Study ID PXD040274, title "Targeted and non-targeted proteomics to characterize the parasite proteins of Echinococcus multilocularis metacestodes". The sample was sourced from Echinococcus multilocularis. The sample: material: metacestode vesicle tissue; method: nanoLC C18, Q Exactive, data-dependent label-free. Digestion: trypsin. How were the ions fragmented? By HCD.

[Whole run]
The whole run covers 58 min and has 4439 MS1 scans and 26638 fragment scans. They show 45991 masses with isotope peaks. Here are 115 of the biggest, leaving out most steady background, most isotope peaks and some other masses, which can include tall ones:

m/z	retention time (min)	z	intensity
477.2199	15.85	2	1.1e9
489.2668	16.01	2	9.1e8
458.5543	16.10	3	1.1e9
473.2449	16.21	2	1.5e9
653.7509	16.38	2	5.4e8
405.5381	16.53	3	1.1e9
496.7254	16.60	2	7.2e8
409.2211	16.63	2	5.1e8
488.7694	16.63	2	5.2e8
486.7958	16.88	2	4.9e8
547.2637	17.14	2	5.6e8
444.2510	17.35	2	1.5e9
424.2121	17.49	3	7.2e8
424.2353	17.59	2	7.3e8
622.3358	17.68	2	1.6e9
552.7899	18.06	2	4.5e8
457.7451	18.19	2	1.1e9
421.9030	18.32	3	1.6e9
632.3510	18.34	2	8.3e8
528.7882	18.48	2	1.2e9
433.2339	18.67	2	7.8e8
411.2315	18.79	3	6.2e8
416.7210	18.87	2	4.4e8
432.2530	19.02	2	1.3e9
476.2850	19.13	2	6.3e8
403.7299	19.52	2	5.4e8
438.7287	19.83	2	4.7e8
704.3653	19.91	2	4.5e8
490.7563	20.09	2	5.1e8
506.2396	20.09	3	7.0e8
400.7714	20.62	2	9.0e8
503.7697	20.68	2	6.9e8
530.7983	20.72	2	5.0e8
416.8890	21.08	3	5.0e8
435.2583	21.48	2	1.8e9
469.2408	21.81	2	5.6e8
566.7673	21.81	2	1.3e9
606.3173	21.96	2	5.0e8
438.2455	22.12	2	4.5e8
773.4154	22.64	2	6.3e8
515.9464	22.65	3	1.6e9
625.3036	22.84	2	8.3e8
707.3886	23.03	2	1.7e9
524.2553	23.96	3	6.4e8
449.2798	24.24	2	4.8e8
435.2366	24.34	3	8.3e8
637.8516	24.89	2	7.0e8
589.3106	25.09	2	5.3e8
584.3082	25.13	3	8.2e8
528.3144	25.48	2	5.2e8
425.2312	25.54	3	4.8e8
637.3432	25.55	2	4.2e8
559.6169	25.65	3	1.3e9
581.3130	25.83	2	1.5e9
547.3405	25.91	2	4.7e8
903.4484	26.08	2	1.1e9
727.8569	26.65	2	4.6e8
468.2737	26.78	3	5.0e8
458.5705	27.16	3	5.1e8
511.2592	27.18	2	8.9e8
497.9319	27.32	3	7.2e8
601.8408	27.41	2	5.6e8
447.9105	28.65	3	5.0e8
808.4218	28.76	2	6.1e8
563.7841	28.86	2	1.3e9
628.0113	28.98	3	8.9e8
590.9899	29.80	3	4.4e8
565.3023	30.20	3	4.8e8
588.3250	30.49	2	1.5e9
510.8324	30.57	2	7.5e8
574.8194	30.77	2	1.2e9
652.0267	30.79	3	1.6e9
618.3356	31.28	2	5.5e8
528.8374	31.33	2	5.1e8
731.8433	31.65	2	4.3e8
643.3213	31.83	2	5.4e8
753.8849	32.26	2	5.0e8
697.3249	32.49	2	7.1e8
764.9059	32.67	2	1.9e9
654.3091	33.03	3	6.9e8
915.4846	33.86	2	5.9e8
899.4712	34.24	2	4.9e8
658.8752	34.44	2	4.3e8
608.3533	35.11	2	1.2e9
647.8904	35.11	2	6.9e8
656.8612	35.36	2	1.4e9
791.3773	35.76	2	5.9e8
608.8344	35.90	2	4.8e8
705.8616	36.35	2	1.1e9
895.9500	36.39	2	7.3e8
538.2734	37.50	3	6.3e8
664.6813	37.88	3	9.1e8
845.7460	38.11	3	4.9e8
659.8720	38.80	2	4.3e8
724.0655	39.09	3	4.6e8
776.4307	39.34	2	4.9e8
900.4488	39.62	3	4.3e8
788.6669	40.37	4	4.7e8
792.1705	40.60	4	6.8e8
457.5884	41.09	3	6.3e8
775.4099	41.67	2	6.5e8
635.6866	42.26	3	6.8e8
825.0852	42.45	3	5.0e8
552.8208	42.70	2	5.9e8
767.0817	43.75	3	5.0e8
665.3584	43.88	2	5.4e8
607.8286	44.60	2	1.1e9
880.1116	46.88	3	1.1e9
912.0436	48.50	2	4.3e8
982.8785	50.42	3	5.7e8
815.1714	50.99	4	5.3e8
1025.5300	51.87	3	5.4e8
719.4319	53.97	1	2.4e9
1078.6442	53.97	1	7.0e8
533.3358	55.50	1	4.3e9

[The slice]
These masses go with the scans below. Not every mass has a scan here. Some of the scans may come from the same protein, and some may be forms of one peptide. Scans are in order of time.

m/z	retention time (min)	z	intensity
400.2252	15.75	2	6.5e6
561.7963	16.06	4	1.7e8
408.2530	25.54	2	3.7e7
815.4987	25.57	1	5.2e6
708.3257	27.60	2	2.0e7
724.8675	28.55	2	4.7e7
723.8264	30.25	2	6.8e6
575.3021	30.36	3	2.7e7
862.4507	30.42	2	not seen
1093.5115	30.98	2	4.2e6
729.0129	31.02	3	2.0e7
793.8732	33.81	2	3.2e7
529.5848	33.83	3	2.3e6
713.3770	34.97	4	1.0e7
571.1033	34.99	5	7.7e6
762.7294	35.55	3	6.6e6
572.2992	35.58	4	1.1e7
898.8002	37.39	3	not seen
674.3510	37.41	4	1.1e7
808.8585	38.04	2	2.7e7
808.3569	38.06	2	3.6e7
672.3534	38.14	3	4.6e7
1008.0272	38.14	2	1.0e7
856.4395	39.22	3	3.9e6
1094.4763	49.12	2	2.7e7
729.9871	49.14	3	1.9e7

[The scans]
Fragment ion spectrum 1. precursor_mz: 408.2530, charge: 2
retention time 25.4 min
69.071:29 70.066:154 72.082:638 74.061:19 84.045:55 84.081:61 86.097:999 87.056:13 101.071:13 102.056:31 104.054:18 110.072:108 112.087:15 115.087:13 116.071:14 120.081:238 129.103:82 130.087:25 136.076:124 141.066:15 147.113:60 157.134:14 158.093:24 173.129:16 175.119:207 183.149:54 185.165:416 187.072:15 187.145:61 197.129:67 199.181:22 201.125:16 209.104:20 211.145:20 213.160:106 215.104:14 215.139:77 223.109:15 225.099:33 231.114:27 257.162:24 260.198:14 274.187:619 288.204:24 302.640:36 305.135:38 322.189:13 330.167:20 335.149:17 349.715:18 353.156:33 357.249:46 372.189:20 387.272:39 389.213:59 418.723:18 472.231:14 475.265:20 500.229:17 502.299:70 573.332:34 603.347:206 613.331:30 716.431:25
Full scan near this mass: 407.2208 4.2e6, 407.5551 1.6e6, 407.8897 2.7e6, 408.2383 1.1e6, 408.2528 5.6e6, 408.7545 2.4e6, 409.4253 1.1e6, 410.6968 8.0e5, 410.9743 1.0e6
Labelled peaks: 175.119 is y1 | 274.187 is y2 | 389.213 is y3 | 502.299 is y4 | 603.347 is y5 | 716.431 is y6 | 213.160 is b2 | 158.093 is y1-NH3 | 257.162 is y2-NH3 | 372.189 is y3-NH3 | 349.715 is y6-H2O++ | 185.165 is a2 | 187.145 is internal LT-CO | 197.129 is internal LT-H2O | 215.104 is internal DV | 215.139 is internal LT | 330.167 is internal TID | 72.082 is imm V | 74.061 is imm T | 86.097 is imm L/I | 112.087 is imm R-NH3
Sequence: VLTIDVR
Reliability: 0.99

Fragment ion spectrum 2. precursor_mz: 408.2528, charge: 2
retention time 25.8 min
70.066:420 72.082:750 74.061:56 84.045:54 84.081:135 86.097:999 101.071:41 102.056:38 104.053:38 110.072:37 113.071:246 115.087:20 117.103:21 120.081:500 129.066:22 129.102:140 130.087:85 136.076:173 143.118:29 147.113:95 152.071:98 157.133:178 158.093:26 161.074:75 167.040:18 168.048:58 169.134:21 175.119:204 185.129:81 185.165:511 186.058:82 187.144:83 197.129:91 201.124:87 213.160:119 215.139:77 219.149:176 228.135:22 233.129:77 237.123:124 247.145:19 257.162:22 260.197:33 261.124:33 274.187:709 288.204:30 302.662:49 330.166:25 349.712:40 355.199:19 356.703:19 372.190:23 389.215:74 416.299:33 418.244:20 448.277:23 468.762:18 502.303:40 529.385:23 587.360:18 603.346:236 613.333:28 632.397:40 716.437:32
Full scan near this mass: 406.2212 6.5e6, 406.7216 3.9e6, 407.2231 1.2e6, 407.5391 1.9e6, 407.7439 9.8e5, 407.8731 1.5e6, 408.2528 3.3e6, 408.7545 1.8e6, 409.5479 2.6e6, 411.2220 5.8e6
Same precursor as scan 1 and at about the same time. Shared peaks include scan 1's b2, y1, y2, y3, y4, y5 and y6.
Labelled peaks: 175.119 is y1 | 274.187 is y2 | 389.215 is y3 | 502.303 is y4 | 603.346 is y5 | 716.437 is y6 | 213.160 is b2 | 158.093 is y1-NH3 | 257.162 is y2-NH3 | 372.190 is y3-NH3 | 349.712 is y6-H2O++ | 185.165 is a2 | 187.144 is internal LT-CO | 197.129 is internal LT-H2O | 215.139 is internal LT | 330.166 is internal TID | 72.082 is imm V | 74.061 is imm T | 86.097 is imm L/I
Sequence: VLTIDVR
Reliability: 0.99

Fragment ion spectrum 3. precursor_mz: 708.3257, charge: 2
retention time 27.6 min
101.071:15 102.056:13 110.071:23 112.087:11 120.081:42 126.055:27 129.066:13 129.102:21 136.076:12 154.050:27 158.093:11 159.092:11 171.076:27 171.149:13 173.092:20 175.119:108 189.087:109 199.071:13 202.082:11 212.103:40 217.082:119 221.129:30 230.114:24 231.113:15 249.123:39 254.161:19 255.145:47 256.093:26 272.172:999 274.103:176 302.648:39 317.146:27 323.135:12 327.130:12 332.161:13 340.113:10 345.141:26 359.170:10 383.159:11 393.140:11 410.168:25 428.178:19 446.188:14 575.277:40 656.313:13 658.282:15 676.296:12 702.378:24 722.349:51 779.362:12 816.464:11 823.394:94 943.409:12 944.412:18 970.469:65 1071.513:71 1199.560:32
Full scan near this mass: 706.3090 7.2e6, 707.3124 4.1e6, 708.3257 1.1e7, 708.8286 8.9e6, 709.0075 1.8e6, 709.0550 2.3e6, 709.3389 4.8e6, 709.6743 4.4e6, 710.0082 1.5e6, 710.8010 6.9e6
Labelled peaks: 175.119 is y1 | 272.172 is y2 | 575.277 is y5 | 722.349 is y6 | 823.394 is y7 | 970.469 is y8 | 1071.513 is y9 | 1199.560 is y11 | 217.082 is b2 | 274.103 is b3 | 345.141 is b4 | 446.188 is b5 | 158.093 is y1-NH3 | 254.161 is y2-H2O | 255.145 is y2-NH3 | 199.071 is b2-H2O | 256.093 is b3-H2O | 327.130 is b4-H2O | 428.178 is b5-H2O | 676.296 is b7-H2O | 189.087 is a2 | 317.146 is a4 | 101.071 is internal GA-CO | 129.066 is internal GA | 173.092 is internal AT | 212.103 is internal GAT-H2O | 221.129 is internal TF-CO | 230.114 is internal GAT | 231.113 is internal TF-H2O | 249.123 is internal TF | 102.056 is imm E | 112.087 is imm R-NH3 | 120.081 is imm F
Sequence: SEGATFTFTSDPR
Reliability: 0.99

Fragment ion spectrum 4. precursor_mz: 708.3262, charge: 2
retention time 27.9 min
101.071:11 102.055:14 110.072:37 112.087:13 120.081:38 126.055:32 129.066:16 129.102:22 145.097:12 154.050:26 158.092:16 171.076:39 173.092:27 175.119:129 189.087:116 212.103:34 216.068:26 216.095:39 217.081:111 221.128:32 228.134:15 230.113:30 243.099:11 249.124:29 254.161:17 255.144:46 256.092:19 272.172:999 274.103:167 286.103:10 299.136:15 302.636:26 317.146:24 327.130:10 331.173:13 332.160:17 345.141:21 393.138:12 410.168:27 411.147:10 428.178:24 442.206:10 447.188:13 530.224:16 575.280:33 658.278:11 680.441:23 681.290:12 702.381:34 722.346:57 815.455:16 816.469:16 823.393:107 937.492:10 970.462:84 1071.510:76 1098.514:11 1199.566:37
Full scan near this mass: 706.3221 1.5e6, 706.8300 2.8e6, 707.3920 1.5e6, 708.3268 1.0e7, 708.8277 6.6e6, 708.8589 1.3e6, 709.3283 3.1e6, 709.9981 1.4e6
Same precursor as scan 3 and at about the same time. The peaks in common include that scan's y1, y2, y5, y6, y7, y8, y9 and y11.
Labelled peaks: 175.119 is y1 | 272.172 is y2 | 575.280 is y5 | 722.346 is y6 | 823.393 is y7 | 970.462 is y8 | 1071.510 is y9 | 1199.566 is y11 | 217.081 is b2 | 274.103 is b3 | 345.141 is b4 | 158.092 is y1-NH3 | 254.161 is y2-H2O | 255.144 is y2-NH3 | 256.092 is b3-H2O | 327.130 is b4-H2O | 428.178 is b5-H2O | 189.087 is a2 | 317.146 is a4 | 101.071 is internal GA-CO | 129.066 is internal GA | 145.097 is internal AT-CO | 173.092 is internal AT | 212.103 is internal GAT-H2O | 221.128 is internal TF-CO | 230.113 is internal GAT | 249.124 is internal TF | 102.055 is imm E | 112.087 is imm R-NH3 | 120.081 is imm F
Sequence: SEGATFTFTSDPR
Reliability: 0.99

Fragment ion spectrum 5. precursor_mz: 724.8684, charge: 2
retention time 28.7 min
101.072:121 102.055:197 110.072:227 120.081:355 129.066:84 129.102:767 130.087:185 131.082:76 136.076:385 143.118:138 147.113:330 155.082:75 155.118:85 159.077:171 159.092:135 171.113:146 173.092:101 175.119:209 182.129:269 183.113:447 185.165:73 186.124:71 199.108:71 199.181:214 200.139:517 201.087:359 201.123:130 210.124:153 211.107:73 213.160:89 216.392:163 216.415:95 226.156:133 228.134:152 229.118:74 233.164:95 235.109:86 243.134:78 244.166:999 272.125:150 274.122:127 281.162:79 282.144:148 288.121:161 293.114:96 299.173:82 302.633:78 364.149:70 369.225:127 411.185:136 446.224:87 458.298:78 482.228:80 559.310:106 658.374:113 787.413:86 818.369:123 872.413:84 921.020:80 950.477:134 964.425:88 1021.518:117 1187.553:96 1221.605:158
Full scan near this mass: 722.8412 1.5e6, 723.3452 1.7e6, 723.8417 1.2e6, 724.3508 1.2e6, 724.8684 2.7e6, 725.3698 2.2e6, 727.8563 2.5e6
Labelled peaks: 147.113 is y1 | 244.166 is y2 | 446.224 is y4 | 559.310 is y5 | 658.374 is y6 | 787.413 is y7 | 950.477 is y8 | 1021.518 is y9 | 1221.605 is y11 | 228.134 is b2 | 299.173 is b3 | 129.102 is y1-H2O | 130.087 is y1-NH3 | 226.156 is y2-H2O | 210.124 is b2-H2O | 211.107 is b2-NH3 | 281.162 is b3-H2O | 282.144 is b3-NH3 | 411.185 is b4-NH3 | 482.228 is b5-NH3 | 872.413 is b8-H2O | 1187.553 is b11-H2O | 101.072 is a1 | 200.139 is a2 | 143.118 is internal VA-CO | 171.113 is internal VA | 173.092 is internal AE-CO | 183.113 is internal LS-H2O | 185.165 is internal VL-CO | 201.087 is internal AE | 201.123 is internal LS | 213.160 is internal VL | 229.118 is internal EV | 235.109 is internal AY | 272.125 is internal AEA | 293.114 is internal YE | 364.149 is internal EAY | 102.055 is imm E | 136.076 is imm Y
Sequence: QVAEAYEVLSDPK
Reliability: 0.99

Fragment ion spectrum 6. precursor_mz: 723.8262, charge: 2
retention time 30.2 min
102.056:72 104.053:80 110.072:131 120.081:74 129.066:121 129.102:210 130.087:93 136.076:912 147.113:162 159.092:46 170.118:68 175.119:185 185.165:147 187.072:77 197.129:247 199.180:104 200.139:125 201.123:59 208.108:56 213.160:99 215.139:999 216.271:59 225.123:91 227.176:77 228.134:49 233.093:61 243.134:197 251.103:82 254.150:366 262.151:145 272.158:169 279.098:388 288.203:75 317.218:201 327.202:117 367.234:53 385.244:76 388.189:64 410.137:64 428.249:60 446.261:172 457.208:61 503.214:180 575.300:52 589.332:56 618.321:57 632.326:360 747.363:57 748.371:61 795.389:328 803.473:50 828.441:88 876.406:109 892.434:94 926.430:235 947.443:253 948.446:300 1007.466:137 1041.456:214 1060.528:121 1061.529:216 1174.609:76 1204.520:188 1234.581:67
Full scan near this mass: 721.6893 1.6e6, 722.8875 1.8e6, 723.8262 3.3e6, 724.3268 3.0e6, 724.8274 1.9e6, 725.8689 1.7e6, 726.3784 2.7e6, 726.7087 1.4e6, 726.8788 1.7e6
Labelled peaks: 147.113 is y1 | 317.218 is y3 | 446.261 is y4 | 575.300 is y5 | 632.326 is y6 | 795.389 is y7 | 926.430 is y8 | 1041.456 is y9 | 1204.520 is y10 | 243.134 is b2 | 129.102 is y1-H2O | 130.087 is y1-NH3 | 428.249 is y4-H2O | 225.123 is b2-H2O | 388.189 is b3-H2O | 503.214 is b4-H2O | 102.056 is a1 | 215.139 is a2 | 187.072 is internal GE | 251.103 is internal YD-CO | 279.098 is internal YD | 410.137 is internal YDM | 104.053 is imm M | 136.076 is imm Y
Sequence: EIYDMYGEEGLK
Reliability: 0.99
Further peaks fit a co-eluting peptide: ASILLAEENSEIR/2 at m/z 722.89, with 175.119 is y1 | 272.158 is b3 | 288.203 is y2 | 385.244 is b4 | 618.321 is y5 | 747.363 is y6 | 876.406 is y7 | 947.443 is y8 | 1060.528 is y9

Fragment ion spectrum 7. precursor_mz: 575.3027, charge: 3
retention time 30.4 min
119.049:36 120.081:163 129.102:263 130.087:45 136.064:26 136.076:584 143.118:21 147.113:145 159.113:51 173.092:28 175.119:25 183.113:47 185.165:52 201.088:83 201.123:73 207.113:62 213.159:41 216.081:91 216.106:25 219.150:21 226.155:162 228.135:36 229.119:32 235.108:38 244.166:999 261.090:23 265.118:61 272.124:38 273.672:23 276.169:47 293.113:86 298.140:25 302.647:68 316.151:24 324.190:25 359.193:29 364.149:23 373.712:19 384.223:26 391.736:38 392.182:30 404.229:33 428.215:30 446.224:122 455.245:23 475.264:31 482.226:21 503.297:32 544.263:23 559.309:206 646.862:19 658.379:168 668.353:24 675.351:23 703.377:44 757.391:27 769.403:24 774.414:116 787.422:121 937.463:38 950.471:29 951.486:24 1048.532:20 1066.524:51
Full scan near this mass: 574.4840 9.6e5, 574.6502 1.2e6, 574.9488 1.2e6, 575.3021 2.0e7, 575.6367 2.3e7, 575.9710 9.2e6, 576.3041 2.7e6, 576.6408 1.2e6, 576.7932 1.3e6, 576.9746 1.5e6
Compared with scan 5, this peptide measures about 275.16 Da heavier. Shared peaks include scan 5's y1, y2, y4, y5, y6 and y7. Shifted by that mass: scan 5's b2 to 503.297 (b4 here).
Labelled peaks: 147.113 is y1 | 244.166 is y2 | 359.193 is y3 | 446.224 is y4 | 559.309 is y5 | 658.379 is y6 | 787.422 is y7 | 276.169 is b2 | 404.229 is b3 | 503.297 is b4 | 703.377 is b6 | 774.414 is b7 | 1066.524 is b9 | 129.102 is y1-H2O | 130.087 is y1-NH3 | 226.155 is y2-H2O | 428.215 is y4-H2O | 769.403 is y7-H2O | 757.391 is b7-NH3 | 173.092 is internal AE-CO | 183.113 is internal LS-H2O | 185.165 is internal VL-CO | 201.088 is internal AE | 201.123 is internal LS | 207.113 is internal AY-CO | 213.159 is internal VL | 228.135 is internal QV | 229.119 is internal EV | 235.108 is internal AY | 265.118 is internal YE-CO | 272.124 is internal AEA | 293.113 is internal YE | 298.140 is internal LSD-H2O | 316.151 is internal LSD | 364.149 is internal EAY | 392.182 is internal YEV | 120.081 is imm F | 136.076 is imm Y
Sequence: FKQVAEAYEVLSDPK
Reliability: 0.99

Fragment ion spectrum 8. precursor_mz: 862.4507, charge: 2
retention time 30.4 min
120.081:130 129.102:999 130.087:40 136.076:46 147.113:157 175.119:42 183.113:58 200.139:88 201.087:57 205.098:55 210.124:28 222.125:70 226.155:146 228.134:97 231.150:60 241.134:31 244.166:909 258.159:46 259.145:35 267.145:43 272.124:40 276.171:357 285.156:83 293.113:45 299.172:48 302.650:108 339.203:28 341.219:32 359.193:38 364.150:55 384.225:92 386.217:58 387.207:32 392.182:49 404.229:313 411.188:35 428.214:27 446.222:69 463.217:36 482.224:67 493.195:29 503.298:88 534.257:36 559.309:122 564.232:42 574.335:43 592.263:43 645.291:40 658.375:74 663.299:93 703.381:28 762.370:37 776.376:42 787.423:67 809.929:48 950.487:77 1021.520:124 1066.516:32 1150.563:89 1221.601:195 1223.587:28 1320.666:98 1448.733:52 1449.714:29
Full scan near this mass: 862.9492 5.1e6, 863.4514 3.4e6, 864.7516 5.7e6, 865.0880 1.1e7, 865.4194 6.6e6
The same neutral mass as scan 7, at another charge and at about the same time. Recurring here: that scan's b9, y1, y2, y3, y4, y5, y6 and y7.
Labelled peaks: 147.113 is y1 | 244.166 is y2 | 359.193 is y3 | 446.222 is y4 | 559.309 is y5 | 658.375 is y6 | 787.423 is y7 | 950.487 is y8 | 1021.520 is y9 | 1150.563 is y10 | 1221.601 is y11 | 1320.666 is y12 | 1448.733 is y13 | 276.171 is b2 | 404.229 is b3 | 503.298 is b4 | 574.335 is b5 | 703.381 is b6 | 1066.516 is b9 | 129.102 is y1-H2O | 130.087 is y1-NH3 | 226.155 is y2-H2O | 428.214 is y4-H2O | 258.159 is b2-H2O | 259.145 is b2-NH3 | 386.217 is b3-H2O | 387.207 is b3-NH3 | 200.139 is internal QV-CO | 201.087 is internal AE | 228.134 is internal QV | 272.124 is internal AEA | 293.113 is internal YE | 299.172 is internal QVA | 364.150 is internal EAY | 392.182 is internal YEV | 463.217 is internal AYEV | 493.195 is internal EAYE | 120.081 is imm F | 136.076 is imm Y
Sequence: FKQVAEAYEVLSDPK
Reliability: 0.99

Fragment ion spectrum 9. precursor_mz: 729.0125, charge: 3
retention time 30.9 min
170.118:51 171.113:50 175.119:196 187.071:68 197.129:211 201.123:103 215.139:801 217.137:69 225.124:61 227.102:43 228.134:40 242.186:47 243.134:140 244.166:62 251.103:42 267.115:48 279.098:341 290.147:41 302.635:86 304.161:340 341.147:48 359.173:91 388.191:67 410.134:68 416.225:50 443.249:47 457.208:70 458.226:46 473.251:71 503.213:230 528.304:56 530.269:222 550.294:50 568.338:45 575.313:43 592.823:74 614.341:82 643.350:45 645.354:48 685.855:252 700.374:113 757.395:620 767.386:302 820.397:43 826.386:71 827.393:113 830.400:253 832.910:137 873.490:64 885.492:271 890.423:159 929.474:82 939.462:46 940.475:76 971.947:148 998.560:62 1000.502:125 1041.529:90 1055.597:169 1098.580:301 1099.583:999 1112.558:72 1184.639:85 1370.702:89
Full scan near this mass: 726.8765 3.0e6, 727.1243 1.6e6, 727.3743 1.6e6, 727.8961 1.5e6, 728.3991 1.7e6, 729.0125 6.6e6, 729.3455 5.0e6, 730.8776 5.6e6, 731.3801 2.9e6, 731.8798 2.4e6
Compared with scan 6, this peptide measures about 738.38 Da heavier. Recurring here: scan 6's b2. Shifted by that mass: scan 6's y1 to 885.492 (y10 here), y3 to 1055.597 (y12 here), y4 to 1184.639 (y13 here), y6 to 1370.702 (y15 here).
Labelled peaks: 175.119 is y1 | 416.225 is y4 | 473.251 is y5 | 530.269 is y6 | 643.350 is y7 | 700.374 is y8 | 757.395 is y9 | 885.492 is y10 | 443.249 is y10++ | 1055.597 is y12 | 528.304 is y12++ | 1184.639 is y13 | 592.823 is y13++ | 1370.702 is y15 | 685.855 is y15++ | 767.386 is y16++ | 832.910 is y17++ | 890.423 is y18++ | 971.947 is y19++ | 243.134 is b2 | 225.124 is b2-H2O | 388.191 is b3-H2O | 503.213 is b4-H2O | 215.139 is a2 | 171.113 is internal GL | 187.071 is internal GE | 228.134 is internal GGI | 242.186 is internal LK | 251.103 is internal YD-CO | 279.098 is internal YD
Sequence: EIYDMYGEEGLKGGIGGPSGR
Reliability: 0.99

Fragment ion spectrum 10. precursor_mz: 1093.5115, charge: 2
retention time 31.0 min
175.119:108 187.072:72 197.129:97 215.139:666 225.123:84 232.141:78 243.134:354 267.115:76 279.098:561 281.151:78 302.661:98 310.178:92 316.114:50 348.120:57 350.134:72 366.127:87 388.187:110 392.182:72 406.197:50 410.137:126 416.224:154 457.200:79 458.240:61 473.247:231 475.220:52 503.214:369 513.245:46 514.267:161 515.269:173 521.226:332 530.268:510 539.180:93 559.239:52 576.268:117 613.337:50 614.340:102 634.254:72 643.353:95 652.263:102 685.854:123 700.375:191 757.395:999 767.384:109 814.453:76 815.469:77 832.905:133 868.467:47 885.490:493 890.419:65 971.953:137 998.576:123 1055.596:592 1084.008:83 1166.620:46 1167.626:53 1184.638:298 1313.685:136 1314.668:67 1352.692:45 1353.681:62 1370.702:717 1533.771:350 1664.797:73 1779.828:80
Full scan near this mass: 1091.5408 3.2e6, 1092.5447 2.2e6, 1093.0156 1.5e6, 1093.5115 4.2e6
Labelled peaks: 175.119 is y1 | 232.141 is y2 | 416.224 is y4 | 473.247 is y5 | 530.268 is y6 | 643.353 is y7 | 700.375 is y8 | 757.395 is y9 | 885.490 is y10 | 998.576 is y11 | 1055.596 is y12 | 1184.638 is y13 | 1313.685 is y14 | 1370.702 is y15 | 685.854 is y15++ | 1533.771 is y16 | 767.384 is y16++ | 1664.797 is y17 | 832.905 is y17++ | 1779.828 is y18 | 890.419 is y18++ | 971.953 is y19++ | 243.134 is b2 | 406.197 is b3 | 521.226 is b4 | 652.263 is b5 | 513.245 is y6-NH3 | 868.467 is y10-NH3 | 1166.620 is y13-H2O | 1352.692 is y15-H2O | 1353.681 is y15-NH3 | 225.123 is b2-H2O | 388.187 is b3-H2O | 503.214 is b4-H2O | 634.254 is b5-H2O | 215.139 is a2 | 1084.008 is precursor-H2O++ | 187.072 is internal GE | 279.098 is internal YD | 316.114 is internal GEE | 350.134 is internal YGE | 392.182 is internal IYD | 410.137 is internal YDM | 1167.626 is y13-H2O M+1
Sequence: EIYDMYGEEGLKGGIGGPSGR selected as M+1
Reliability: 0.99

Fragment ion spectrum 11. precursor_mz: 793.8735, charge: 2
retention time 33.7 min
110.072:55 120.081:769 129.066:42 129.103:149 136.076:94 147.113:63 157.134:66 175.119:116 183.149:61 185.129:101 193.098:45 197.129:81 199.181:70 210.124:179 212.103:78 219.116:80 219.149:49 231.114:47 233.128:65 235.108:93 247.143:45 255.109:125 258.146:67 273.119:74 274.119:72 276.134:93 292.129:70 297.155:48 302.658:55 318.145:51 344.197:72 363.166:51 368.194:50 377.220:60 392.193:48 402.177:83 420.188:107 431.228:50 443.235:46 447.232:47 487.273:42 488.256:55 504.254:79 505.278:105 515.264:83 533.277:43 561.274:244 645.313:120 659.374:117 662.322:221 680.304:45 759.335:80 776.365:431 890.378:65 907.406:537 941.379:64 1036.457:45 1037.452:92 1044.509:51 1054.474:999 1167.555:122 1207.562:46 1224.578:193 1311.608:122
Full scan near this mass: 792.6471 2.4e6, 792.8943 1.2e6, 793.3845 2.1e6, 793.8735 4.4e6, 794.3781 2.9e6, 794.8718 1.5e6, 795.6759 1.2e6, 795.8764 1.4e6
Labelled peaks: 175.119 is y1 | 447.232 is y5 | 504.254 is y6 | 561.274 is y7 | 662.322 is y8 | 776.365 is y9 | 907.406 is y10 | 1054.474 is y11 | 1167.555 is y12 | 1224.578 is y13 | 1311.608 is y14 | 129.066 is b2 | 276.134 is b3 | 363.166 is b4 | 420.188 is b5 | 533.277 is b6 | 759.335 is y9-NH3 | 890.378 is y10-NH3 | 1036.457 is y11-H2O | 1037.452 is y11-NH3 | 1207.562 is y13-NH3 | 402.177 is b5-H2O | 515.264 is b6-H2O | 392.193 is a5 | 505.278 is a6 | 235.108 is internal FS | 255.109 is internal NTG-H2O | 258.146 is internal SGI | 273.119 is internal NTG | 274.119 is internal FSG-H2O | 292.129 is internal FSG | 120.081 is imm F
Sequence: GAFSGIFMNTGGGGASR
Reliability: 0.99

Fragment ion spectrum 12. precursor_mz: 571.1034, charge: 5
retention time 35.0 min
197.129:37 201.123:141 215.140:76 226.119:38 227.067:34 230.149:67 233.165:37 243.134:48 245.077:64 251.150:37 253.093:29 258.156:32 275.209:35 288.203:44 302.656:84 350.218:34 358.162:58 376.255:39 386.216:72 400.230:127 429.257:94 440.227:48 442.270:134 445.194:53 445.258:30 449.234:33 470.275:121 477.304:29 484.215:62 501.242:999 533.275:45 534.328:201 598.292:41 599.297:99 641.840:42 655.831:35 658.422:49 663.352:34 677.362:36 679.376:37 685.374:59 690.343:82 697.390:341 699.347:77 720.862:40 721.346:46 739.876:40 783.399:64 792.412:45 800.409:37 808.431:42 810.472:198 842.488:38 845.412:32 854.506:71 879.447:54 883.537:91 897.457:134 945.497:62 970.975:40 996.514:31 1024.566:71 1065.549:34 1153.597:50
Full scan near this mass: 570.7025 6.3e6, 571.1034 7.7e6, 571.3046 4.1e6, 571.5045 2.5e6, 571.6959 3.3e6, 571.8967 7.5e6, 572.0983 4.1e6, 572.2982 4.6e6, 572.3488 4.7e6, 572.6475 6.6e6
Labelled peaks: 275.209 is y2 | 376.255 is y3 | 477.304 is y4 | 534.328 is y5 | 697.390 is y6 | 810.472 is y7 | 1024.566 is y9 | 1153.597 is y10 | 677.362 is y12++ | 258.156 is b2 | 386.216 is b3 | 501.242 is b4 | 598.292 is b5 | 808.431 is b7 | 945.497 is b8 | 599.297 is b10++ | 655.831 is b11++ | 699.347 is b12++ | 792.412 is b14++ | 970.975 is b17++ | 230.149 is y4-H2O++ | 679.376 is y6-H2O | 484.215 is b4-NH3 | 533.275 is b9-NH3++ | 690.343 is b12-H2O++ | 739.876 is b13-H2O++ | 783.399 is b14-H2O++ | 201.123 is internal LS | 215.140 is internal LE-CO | 227.067 is internal ED-H2O | 243.134 is internal LE | 245.077 is internal ED | 251.150 is internal IH | 253.093 is internal HD | 358.162 is internal LED | 445.194 is internal SLED | 445.258 is internal PPIH
Sequence: RTQDPPIHHDLSVSLEDVLYGTTKK selected as M+2
Reliability: 0.99

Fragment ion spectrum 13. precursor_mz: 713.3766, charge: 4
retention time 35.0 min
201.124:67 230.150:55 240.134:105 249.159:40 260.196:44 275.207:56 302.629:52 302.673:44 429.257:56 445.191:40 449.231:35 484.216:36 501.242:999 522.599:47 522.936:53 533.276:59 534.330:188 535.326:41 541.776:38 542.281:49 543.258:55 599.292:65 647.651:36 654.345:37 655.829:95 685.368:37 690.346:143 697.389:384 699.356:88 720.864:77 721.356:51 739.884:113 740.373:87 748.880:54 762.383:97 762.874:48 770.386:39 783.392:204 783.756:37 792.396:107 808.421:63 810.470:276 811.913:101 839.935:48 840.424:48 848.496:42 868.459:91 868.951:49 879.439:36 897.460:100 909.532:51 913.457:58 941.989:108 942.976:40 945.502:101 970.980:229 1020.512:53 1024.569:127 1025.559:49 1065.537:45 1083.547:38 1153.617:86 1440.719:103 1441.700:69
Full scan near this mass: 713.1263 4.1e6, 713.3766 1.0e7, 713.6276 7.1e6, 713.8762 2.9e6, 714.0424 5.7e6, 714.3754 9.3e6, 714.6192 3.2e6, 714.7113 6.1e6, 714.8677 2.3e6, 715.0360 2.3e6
Labelled peaks: 275.207 is y2 | 534.330 is y5 | 697.389 is y6 | 810.470 is y7 | 909.532 is y8 | 1024.569 is y9 | 1153.617 is y10 | 783.756 is y21+++ | 501.242 is b4 | 808.421 is b7 | 945.502 is b8 | 541.776 is b9++ | 599.292 is b10++ | 655.829 is b11++ | 699.356 is b12++ | 748.880 is b13++ | 792.396 is b14++ | 913.457 is b16++ | 970.980 is b17++ | 647.651 is b17+++ | 1020.512 is b18++ | 230.150 is y4-H2O++ | 484.216 is b4-NH3 | 1065.537 is b9-NH3 | 690.346 is b12-H2O++ | 739.884 is b13-H2O++ | 740.373 is b13-NH3++ | 783.392 is b14-H2O++ | 839.935 is b15-H2O++ | 840.424 is b15-NH3++ | 201.124 is internal LS | 445.191 is internal SLED | 542.281 is b9++ M+1
Sequence: RTQDPPIHHDLSVSLEDVLYGTTKK selected as M+1
Reliability: 0.99

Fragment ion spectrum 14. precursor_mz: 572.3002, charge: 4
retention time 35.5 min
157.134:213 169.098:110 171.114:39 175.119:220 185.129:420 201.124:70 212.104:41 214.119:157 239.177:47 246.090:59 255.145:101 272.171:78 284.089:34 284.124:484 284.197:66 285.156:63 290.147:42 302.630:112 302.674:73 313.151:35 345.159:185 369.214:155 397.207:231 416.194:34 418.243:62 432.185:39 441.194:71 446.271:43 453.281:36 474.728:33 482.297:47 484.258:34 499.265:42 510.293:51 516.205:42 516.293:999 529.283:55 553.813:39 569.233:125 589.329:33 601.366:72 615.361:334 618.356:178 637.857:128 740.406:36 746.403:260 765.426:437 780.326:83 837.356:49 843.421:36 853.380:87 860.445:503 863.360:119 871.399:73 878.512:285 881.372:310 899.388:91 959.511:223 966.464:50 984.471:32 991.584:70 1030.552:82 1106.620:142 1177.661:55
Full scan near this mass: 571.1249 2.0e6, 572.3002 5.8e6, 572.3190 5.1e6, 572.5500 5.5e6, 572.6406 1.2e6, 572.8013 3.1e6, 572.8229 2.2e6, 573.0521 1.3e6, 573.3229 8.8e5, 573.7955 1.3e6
Labelled peaks: 175.119 is y1 | 290.147 is y2 | 418.243 is y3 | 618.356 is y5 | 765.426 is y6 | 878.512 is y7 | 991.584 is y8 | 1106.620 is y9 | 553.813 is y9++ | 1177.661 is y10 | 589.329 is y10++ | 637.857 is y11++ | 899.388 is b8 | 284.089 is b3-H2O | 569.233 is b5-H2O | 780.326 is b7-H2O | 881.372 is b8-H2O | 441.194 is b8-H2O++ | 284.124 is internal PAD | 313.151 is internal PNT | 397.207 is internal IPAD | 510.293 is internal PADII
Sequence: EGDERPNTIPADIIFTVKDR
Reliability: 0.99

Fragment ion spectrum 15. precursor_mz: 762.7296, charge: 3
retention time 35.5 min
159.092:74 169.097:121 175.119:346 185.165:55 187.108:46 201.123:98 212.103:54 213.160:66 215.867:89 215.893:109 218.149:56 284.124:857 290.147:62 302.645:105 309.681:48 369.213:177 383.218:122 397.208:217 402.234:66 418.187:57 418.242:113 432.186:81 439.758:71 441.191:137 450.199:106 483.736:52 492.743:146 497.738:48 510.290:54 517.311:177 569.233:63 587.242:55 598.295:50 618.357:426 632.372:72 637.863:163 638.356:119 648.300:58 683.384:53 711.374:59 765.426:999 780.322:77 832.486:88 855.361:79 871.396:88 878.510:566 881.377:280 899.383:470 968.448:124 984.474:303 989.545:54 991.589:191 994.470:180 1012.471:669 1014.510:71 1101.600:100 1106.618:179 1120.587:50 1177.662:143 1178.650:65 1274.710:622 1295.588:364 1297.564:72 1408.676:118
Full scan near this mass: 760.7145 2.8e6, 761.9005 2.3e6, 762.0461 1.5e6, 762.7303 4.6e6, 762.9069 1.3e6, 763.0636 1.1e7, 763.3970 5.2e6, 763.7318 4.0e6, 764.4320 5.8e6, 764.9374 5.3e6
Same neutral mass as scan 14, at another charge and at about the same time. Shared peaks include scan 14's y3, y5, y6, y7, y8, y9, y10 and y11++.
Labelled peaks: 175.119 is y1 | 290.147 is y2 | 418.242 is y3 | 517.311 is y4 | 618.357 is y5 | 309.681 is y5++ | 765.426 is y6 | 383.218 is y6++ | 878.510 is y7 | 439.758 is y7++ | 991.589 is y8 | 1106.618 is y9 | 1177.662 is y10 | 1274.710 is y11 | 637.863 is y11++ | 587.242 is b5 | 899.383 is b8 | 450.199 is b8++ | 1012.471 is b9 | 1295.588 is b12 | 648.300 is b12++ | 1408.676 is b13 | 569.233 is b5-H2O | 780.322 is b7-H2O | 881.377 is b8-H2O | 441.191 is b8-H2O++ | 994.470 is b9-H2O | 497.738 is b9-H2O++ | 871.396 is a8 | 984.474 is a9 | 169.097 is internal PA | 201.123 is internal TV | 212.103 is internal PN | 284.124 is internal PAD | 397.208 is internal IPAD | 510.290 is internal PADII
Sequence: EGDERPNTIPADIIFTVKDR
Reliability: 0.99

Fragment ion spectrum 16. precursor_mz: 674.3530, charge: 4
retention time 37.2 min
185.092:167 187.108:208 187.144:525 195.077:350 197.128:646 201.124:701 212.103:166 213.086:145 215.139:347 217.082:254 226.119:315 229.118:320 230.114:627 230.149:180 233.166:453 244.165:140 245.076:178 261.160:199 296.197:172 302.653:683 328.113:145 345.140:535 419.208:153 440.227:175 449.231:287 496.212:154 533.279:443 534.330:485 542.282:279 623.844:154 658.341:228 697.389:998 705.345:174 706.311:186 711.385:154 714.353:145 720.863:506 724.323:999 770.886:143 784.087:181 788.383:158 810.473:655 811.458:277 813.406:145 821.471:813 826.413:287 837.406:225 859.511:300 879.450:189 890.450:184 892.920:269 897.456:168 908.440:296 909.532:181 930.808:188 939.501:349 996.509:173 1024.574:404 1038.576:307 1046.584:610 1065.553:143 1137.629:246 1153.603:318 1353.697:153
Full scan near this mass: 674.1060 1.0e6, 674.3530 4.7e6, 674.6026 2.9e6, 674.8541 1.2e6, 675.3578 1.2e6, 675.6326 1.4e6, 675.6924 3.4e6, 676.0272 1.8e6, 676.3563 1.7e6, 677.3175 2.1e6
Labelled peaks: 534.330 is y5 | 697.389 is y6 | 810.473 is y7 | 909.532 is y8 | 1024.574 is y9 | 1153.603 is y10 | 230.114 is b2 | 345.140 is b3 | 714.353 is b13++ | 770.886 is b14++ | 892.920 is b16++ | 230.149 is y4-H2O++ | 212.103 is b2-H2O | 213.086 is b2-NH3 | 328.113 is b3-NH3 | 908.440 is b8-H2O | 705.345 is b13-H2O++ | 826.413 is b15-H2O++
Sequence: TQDPPIHHDLSVSLEDVLYGTTKK selected as M+1
Reliability: 0.90

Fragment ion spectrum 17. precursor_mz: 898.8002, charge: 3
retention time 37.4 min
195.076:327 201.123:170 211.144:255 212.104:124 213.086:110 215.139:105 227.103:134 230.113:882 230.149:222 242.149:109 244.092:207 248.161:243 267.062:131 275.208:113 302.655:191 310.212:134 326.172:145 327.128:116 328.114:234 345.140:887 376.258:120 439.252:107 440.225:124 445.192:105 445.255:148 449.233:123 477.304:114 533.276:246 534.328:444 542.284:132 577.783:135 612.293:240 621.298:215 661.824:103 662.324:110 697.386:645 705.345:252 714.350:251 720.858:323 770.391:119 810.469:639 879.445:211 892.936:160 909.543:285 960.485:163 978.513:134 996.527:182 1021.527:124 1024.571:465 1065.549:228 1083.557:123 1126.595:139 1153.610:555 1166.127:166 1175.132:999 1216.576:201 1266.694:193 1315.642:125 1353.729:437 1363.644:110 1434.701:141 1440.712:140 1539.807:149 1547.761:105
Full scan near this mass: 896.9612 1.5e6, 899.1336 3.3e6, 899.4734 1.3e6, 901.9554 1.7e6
Labelled peaks: 275.208 is y2 | 376.258 is y3 | 477.304 is y4 | 534.328 is y5 | 697.386 is y6 | 810.469 is y7 | 909.543 is y8 | 1024.571 is y9 | 1153.610 is y10 | 1266.694 is y11 | 1353.729 is y12 | 1539.807 is y14 | 1021.527 is y18++ | 1126.595 is y20++ | 1175.132 is y21++ | 230.113 is b2 | 345.140 is b3 | 577.783 is b10++ | 621.298 is b11++ | 714.350 is b13++ | 892.936 is b16++ | 230.149 is y4-H2O++ | 1166.127 is y21-H2O++ | 212.104 is b2-H2O | 213.086 is b2-NH3 | 327.128 is b3-H2O | 328.114 is b3-NH3 | 612.293 is b11-H2O++ | 661.824 is b12-H2O++ | 662.324 is b12-NH3++ | 705.345 is b13-H2O++ | 201.123 is internal LS | 211.144 is internal PI | 244.092 is internal QD | 445.192 is internal SLED | 445.255 is internal PPIH
Sequence: TQDPPIHHDLSVSLEDVLYGTTKK selected as M+1
Reliability: 0.99

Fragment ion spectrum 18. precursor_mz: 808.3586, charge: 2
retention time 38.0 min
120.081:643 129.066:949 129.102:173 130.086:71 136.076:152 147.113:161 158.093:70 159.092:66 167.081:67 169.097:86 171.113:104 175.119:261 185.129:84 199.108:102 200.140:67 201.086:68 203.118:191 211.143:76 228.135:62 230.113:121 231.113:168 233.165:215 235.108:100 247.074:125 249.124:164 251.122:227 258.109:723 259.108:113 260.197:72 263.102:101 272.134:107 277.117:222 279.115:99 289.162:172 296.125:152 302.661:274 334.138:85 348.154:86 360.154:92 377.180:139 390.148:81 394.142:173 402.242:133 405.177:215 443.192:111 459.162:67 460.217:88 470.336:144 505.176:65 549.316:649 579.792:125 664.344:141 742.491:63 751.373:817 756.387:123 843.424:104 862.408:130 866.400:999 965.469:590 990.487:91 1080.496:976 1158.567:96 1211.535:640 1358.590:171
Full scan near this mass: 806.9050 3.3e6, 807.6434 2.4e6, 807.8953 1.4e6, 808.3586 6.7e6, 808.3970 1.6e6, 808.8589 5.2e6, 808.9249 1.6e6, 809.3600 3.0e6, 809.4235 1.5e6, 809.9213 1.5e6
Labelled peaks: 175.119 is y1 | 289.162 is y2 | 402.242 is y3 | 549.316 is y4 | 664.344 is y5 | 751.373 is y6 | 866.400 is y7 | 965.469 is y8 | 1080.496 is y9 | 1211.535 is y10 | 129.066 is b2 | 258.109 is b3 | 405.177 is b4 | 158.093 is y1-NH3 | 272.134 is y2-NH3 | 230.113 is a3 | 377.180 is a4 | 200.140 is internal LN-CO | 201.086 is internal AE | 228.135 is internal LN | 235.108 is internal DF-CO | 247.074 is internal MD | 249.124 is internal EF-CO | 251.122 is internal FM-CO | 259.108 is internal EF-H2O | 263.102 is internal DF | 277.117 is internal EF | 279.115 is internal FM | 348.154 is internal AEF | 394.142 is internal FMD | 120.081 is imm F
Sequence: GAEFMDVDSDFLNR
Reliability: 0.99

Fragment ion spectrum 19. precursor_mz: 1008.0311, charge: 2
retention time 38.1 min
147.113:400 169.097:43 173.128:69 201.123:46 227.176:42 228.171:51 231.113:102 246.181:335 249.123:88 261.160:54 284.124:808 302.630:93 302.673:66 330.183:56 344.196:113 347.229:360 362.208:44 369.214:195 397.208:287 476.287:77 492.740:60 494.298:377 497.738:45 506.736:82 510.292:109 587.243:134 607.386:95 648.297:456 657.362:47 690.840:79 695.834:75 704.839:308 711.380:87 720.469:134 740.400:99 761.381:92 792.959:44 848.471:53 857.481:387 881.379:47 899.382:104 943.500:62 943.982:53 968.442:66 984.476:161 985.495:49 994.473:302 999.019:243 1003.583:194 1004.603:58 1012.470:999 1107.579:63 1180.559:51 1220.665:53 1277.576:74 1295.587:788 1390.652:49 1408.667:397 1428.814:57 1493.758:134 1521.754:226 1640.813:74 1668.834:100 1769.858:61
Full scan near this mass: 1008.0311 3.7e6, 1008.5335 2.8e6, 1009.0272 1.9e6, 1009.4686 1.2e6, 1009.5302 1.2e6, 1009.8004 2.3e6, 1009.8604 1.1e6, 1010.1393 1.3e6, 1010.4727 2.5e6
Against scan 15, the neutral mass is about 271.12 Da lighter. Shared peaks include scan 15's b5, b8, b9, b12, b12++ and b13. Moved by the same mass: that scan's y5 to 347.229 (y3 here), y6 to 494.298 (y4 here), y7 to 607.386 (y5 here), y8 to 720.469 (y6 here), y11 to 1003.583 (y9 here).
Labelled peaks: 147.113 is y1 | 246.181 is y2 | 347.229 is y3 | 494.298 is y4 | 607.386 is y5 | 720.469 is y6 | 1003.583 is y9 | 1428.814 is y13 | 792.959 is y14++ | 857.481 is y15++ | 943.500 is y17++ | 587.243 is b5 | 899.382 is b8 | 1012.470 is b9 | 506.736 is b9++ | 1180.559 is b11 | 1295.587 is b12 | 648.297 is b12++ | 1408.667 is b13 | 704.839 is b13++ | 1521.754 is b14 | 761.381 is b14++ | 1668.834 is b15 | 1769.858 is b16 | 228.171 is y2-H2O | 476.287 is y4-H2O | 848.471 is y15-H2O++ | 881.379 is b8-H2O | 497.738 is b9-H2O++ | 1277.576 is b12-H2O | 1390.652 is b13-H2O | 695.834 is b13-H2O++ | 984.476 is a9 | 1493.758 is a14 | 999.019 is precursor-H2O++ | 169.097 is internal PA | 173.128 is internal TV-CO | 201.123 is internal TV | 227.176 is internal II | 231.113 is internal FT-H2O | 249.123 is internal FT | 261.160 is internal IF | 284.124 is internal PAD | 344.196 is internal IFT-H2O | 362.208 is internal IFT | 397.208 is internal IPAD | 510.292 is internal PADII | 657.362 is internal PADIIF
Sequence: EGDERPNTIPADIIFTVK
Reliability: 0.99

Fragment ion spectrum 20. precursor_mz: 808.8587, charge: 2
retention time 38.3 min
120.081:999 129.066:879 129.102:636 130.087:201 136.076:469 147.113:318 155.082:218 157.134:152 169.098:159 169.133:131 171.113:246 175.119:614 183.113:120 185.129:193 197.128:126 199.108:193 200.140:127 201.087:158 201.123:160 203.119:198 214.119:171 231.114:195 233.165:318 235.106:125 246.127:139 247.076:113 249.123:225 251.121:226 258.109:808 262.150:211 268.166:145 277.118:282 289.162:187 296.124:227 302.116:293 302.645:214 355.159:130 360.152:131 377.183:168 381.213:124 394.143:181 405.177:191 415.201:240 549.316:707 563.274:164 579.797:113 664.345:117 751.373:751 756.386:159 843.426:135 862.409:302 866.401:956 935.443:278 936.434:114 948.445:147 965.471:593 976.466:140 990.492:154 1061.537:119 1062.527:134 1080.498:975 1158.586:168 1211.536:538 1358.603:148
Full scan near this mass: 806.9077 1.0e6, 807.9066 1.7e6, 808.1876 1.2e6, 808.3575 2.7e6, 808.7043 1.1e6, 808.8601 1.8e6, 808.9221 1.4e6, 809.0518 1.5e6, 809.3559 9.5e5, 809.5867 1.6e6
Labelled peaks: 175.119 is y1 | 289.162 is y2 | 549.316 is y4 | 664.345 is y5 | 751.373 is y6 | 866.401 is y7 | 965.471 is y8 | 1080.498 is y9 | 1211.536 is y10 | 1358.603 is y11 | 129.066 is b2 | 258.109 is b3 | 405.177 is b4 | 948.445 is y8-NH3 | 377.183 is a4 | 201.087 is internal AE | 247.076 is internal MD | 249.123 is internal EF-CO | 277.118 is internal EF | 394.143 is internal FMD | 120.081 is imm F
Sequence: GAEFMDVDSDFLNR selected as M+1
Reliability: 0.99

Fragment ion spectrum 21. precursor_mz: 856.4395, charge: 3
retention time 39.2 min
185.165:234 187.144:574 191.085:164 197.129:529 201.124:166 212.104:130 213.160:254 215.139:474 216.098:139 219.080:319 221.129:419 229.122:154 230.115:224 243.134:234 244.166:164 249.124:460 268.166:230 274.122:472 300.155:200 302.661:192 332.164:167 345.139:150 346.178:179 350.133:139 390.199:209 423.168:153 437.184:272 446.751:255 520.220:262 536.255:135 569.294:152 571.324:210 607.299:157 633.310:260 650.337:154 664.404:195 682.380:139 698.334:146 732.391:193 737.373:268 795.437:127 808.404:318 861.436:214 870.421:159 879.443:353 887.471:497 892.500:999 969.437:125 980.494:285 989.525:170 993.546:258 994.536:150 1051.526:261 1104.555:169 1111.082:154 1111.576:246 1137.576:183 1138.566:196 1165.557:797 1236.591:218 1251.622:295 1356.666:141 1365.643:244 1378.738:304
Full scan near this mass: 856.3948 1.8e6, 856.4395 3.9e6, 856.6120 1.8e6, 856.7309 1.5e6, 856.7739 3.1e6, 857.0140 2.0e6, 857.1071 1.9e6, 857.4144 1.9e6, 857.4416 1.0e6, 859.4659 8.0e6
Labelled peaks: 569.294 is y5 | 682.380 is y6 | 1111.082 is y20++ | 230.115 is b2 | 345.139 is b3 | 879.443 is y8-NH3 | 212.104 is b2-H2O | 1111.576 is y20++ M+1
Sequence: TQDPPIHHDLSVSLEDVLYGTTK selected as M+2
Reliability: 0.40
Close rivals: another sequence or form (prob. 0.60)

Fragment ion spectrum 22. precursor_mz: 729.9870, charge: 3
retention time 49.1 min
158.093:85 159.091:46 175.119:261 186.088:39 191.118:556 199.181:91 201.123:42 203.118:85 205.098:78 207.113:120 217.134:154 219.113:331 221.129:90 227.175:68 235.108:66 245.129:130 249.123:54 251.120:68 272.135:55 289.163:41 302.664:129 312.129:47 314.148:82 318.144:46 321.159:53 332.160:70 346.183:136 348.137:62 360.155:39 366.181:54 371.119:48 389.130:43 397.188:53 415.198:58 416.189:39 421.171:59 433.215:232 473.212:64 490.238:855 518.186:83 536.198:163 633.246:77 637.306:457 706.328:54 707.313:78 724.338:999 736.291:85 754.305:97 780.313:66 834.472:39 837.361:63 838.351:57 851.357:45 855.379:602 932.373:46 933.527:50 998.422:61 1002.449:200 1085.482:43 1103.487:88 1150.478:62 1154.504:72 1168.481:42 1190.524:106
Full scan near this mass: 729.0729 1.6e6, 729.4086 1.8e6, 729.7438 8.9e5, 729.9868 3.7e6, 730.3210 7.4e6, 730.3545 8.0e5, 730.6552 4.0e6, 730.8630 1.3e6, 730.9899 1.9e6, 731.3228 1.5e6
Labelled peaks: 175.119 is y1 | 289.163 is y2 | 346.183 is y3 | 433.215 is y4 | 490.238 is y5 | 637.306 is y6 | 724.338 is y7 | 855.379 is y8 | 1002.449 is y9 | 1103.487 is y10 | 1190.524 is y11 | 219.113 is b2 | 366.181 is b3 | 754.305 is b7 | 851.357 is b8 | 998.422 is b9 | 158.093 is y1-NH3 | 272.135 is y2-NH3 | 416.189 is y4-NH3 | 473.212 is y5-NH3 | 706.328 is y7-H2O | 707.313 is y7-NH3 | 837.361 is y8-H2O | 838.351 is y8-NH3 | 1085.482 is y10-H2O | 736.291 is b7-H2O | 191.118 is a2 | 205.098 is internal FG | 207.113 is internal FS-CO | 217.134 is internal PF-CO | 221.129 is internal TF-CO | 235.108 is internal FS | 245.129 is internal PF | 249.123 is internal TF | 314.148 is internal PFS-H2O | 332.160 is internal PFS | 360.155 is internal DPF | 389.130 is internal GTDD | 421.171 is internal FGTD
Sequence: AFFGTDDPFSTFMSFGSGNR
Reliability: 0.99

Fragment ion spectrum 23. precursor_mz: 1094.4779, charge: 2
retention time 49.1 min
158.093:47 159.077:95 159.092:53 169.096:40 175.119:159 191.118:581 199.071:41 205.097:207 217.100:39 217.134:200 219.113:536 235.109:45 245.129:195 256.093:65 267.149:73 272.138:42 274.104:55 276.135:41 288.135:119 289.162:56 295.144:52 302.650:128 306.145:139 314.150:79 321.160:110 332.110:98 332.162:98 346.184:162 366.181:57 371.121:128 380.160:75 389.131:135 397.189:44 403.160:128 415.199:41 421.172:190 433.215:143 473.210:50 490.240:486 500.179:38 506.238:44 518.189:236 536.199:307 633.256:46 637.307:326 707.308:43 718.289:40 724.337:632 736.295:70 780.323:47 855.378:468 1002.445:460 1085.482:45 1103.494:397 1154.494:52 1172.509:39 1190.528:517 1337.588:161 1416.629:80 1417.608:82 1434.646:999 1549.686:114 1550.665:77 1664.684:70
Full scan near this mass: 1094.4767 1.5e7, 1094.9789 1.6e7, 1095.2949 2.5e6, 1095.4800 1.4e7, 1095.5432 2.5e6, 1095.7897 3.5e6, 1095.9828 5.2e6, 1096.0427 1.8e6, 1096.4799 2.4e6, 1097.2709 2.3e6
Same neutral mass as scan 22, in a different charge state and at about the same time. Recurring here: that scan's y4, y5, y6, y7, y8, y9, y10 and y11.
Labelled peaks: 175.119 is y1 | 289.162 is y2 | 346.184 is y3 | 433.215 is y4 | 490.240 is y5 | 637.307 is y6 | 724.337 is y7 | 855.378 is y8 | 1002.445 is y9 | 1103.494 is y10 | 1190.528 is y11 | 1337.588 is y12 | 1434.646 is y13 | 1549.686 is y14 | 219.113 is b2 | 366.181 is b3 | 158.093 is y1-NH3 | 272.138 is y2-NH3 | 473.210 is y5-NH3 | 707.308 is y7-NH3 | 1172.509 is y11-H2O | 1416.629 is y13-H2O | 506.238 is b5-H2O | 736.295 is b7-H2O | 191.118 is a2 | 159.077 is internal GT | 205.097 is internal FG | 217.100 is internal FS-H2O | 217.134 is internal PF-CO | 235.109 is internal FS | 245.129 is internal PF | 256.093 is internal GTD-H2O | 267.149 is internal FF-CO | 274.104 is internal GTD | 288.135 is internal FGT-H2O | 295.144 is internal FF | 306.145 is internal FGT | 314.150 is internal PFS-H2O | 332.110 is internal TDD | 332.162 is internal PFS | 389.131 is internal GTDD | 421.172 is internal FGTD
Sequence: AFFGTDDPFSTFMSFGSGNR
Reliability: 0.99

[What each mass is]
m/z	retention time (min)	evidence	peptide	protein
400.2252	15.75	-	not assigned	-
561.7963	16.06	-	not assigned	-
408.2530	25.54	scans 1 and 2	VLTIDVR	DnaJ homolog subfamily B member 13 (A0A068Y8S0)
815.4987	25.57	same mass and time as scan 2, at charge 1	VLTIDVR	DnaJ homolog subfamily B member 13 (A0A068Y8S0)
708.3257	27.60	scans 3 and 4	SEGATFTFTSDPR	DnaJ homolog subfamily B member 13 (A0A068Y8S0)
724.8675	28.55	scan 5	QVAEAYEVLSDPK	DnaJ homolog subfamily B member 13 (A0A068Y8S0)
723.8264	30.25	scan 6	EIYDMYGEEGLK	DnaJ homolog subfamily B member 13 (A0A068Y8S0)
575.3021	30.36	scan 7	FKQVAEAYEVLSDPK	DnaJ homolog subfamily B member 13 (A0A068Y8S0)
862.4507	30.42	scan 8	FKQVAEAYEVLSDPK	DnaJ homolog subfamily B member 13 (A0A068Y8S0)
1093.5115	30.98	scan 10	EIYDMYGEEGLKGGIGGPSGR selected as M+1	DnaJ homolog subfamily B member 13 (A0A068Y8S0)
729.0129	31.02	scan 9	EIYDMYGEEGLKGGIGGPSGR	DnaJ homolog subfamily B member 13 (A0A068Y8S0)
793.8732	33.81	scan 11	GAFSGIFMNTGGGGASR	DnaJ homolog subfamily B member 13 (A0A068Y8S0)
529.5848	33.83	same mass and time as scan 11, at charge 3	GAFSGIFMNTGGGGASR	DnaJ homolog subfamily B member 13 (A0A068Y8S0)
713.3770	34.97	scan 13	RTQDPPIHHDLSVSLEDVLYGTTKK selected as M+1	DnaJ homolog subfamily B member 13 (A0A068Y8S0)
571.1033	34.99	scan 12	RTQDPPIHHDLSVSLEDVLYGTTKK selected as M+2	DnaJ homolog subfamily B member 13 (A0A068Y8S0)
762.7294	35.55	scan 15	EGDERPNTIPADIIFTVKDR	DnaJ homolog subfamily B member 13 (A0A068Y8S0)
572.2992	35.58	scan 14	EGDERPNTIPADIIFTVKDR	DnaJ homolog subfamily B member 13 (A0A068Y8S0)
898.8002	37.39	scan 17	TQDPPIHHDLSVSLEDVLYGTTKK selected as M+1	DnaJ homolog subfamily B member 13 (A0A068Y8S0)
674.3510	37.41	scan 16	TQDPPIHHDLSVSLEDVLYGTTKK selected as M+1	DnaJ homolog subfamily B member 13 (A0A068Y8S0)
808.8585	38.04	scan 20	GAEFMDVDSDFLNR selected as M+1	DnaJ homolog subfamily B member 13 (A0A068Y8S0)
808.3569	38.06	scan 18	GAEFMDVDSDFLNR	DnaJ homolog subfamily B member 13 (A0A068Y8S0)
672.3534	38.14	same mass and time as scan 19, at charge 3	EGDERPNTIPADIIFTVK	DnaJ homolog subfamily B member 13 (A0A068Y8S0)
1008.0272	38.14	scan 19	EGDERPNTIPADIIFTVK	DnaJ homolog subfamily B member 13 (A0A068Y8S0)
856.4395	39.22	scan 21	TQDPPIHHDLSVSLEDVLYGTTK selected as M+2 (only a guess)	DnaJ homolog subfamily B member 13 (A0A068Y8S0), if the peptide is right
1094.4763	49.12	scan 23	AFFGTDDPFSTFMSFGSGNR	DnaJ homolog subfamily B member 13 (A0A068Y8S0)
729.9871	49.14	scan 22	AFFGTDDPFSTFMSFGSGNR	DnaJ homolog subfamily B member 13 (A0A068Y8S0)

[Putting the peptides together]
- Scans 1, 2, 3, 4, 5, 6, 7, 8, 9, 10, 11, 12, 13, 14, 15, 16, 17, 18, 19, 20, 22 and 23: 13 peptides of DnaJ homolog subfamily B member 13 (A0A068Y8S0). These scans cover residues 69-83, 86-119, 124-174, 177-201, 217-223 and 237-256 of its 361 residues. Scan 21 may belong here too.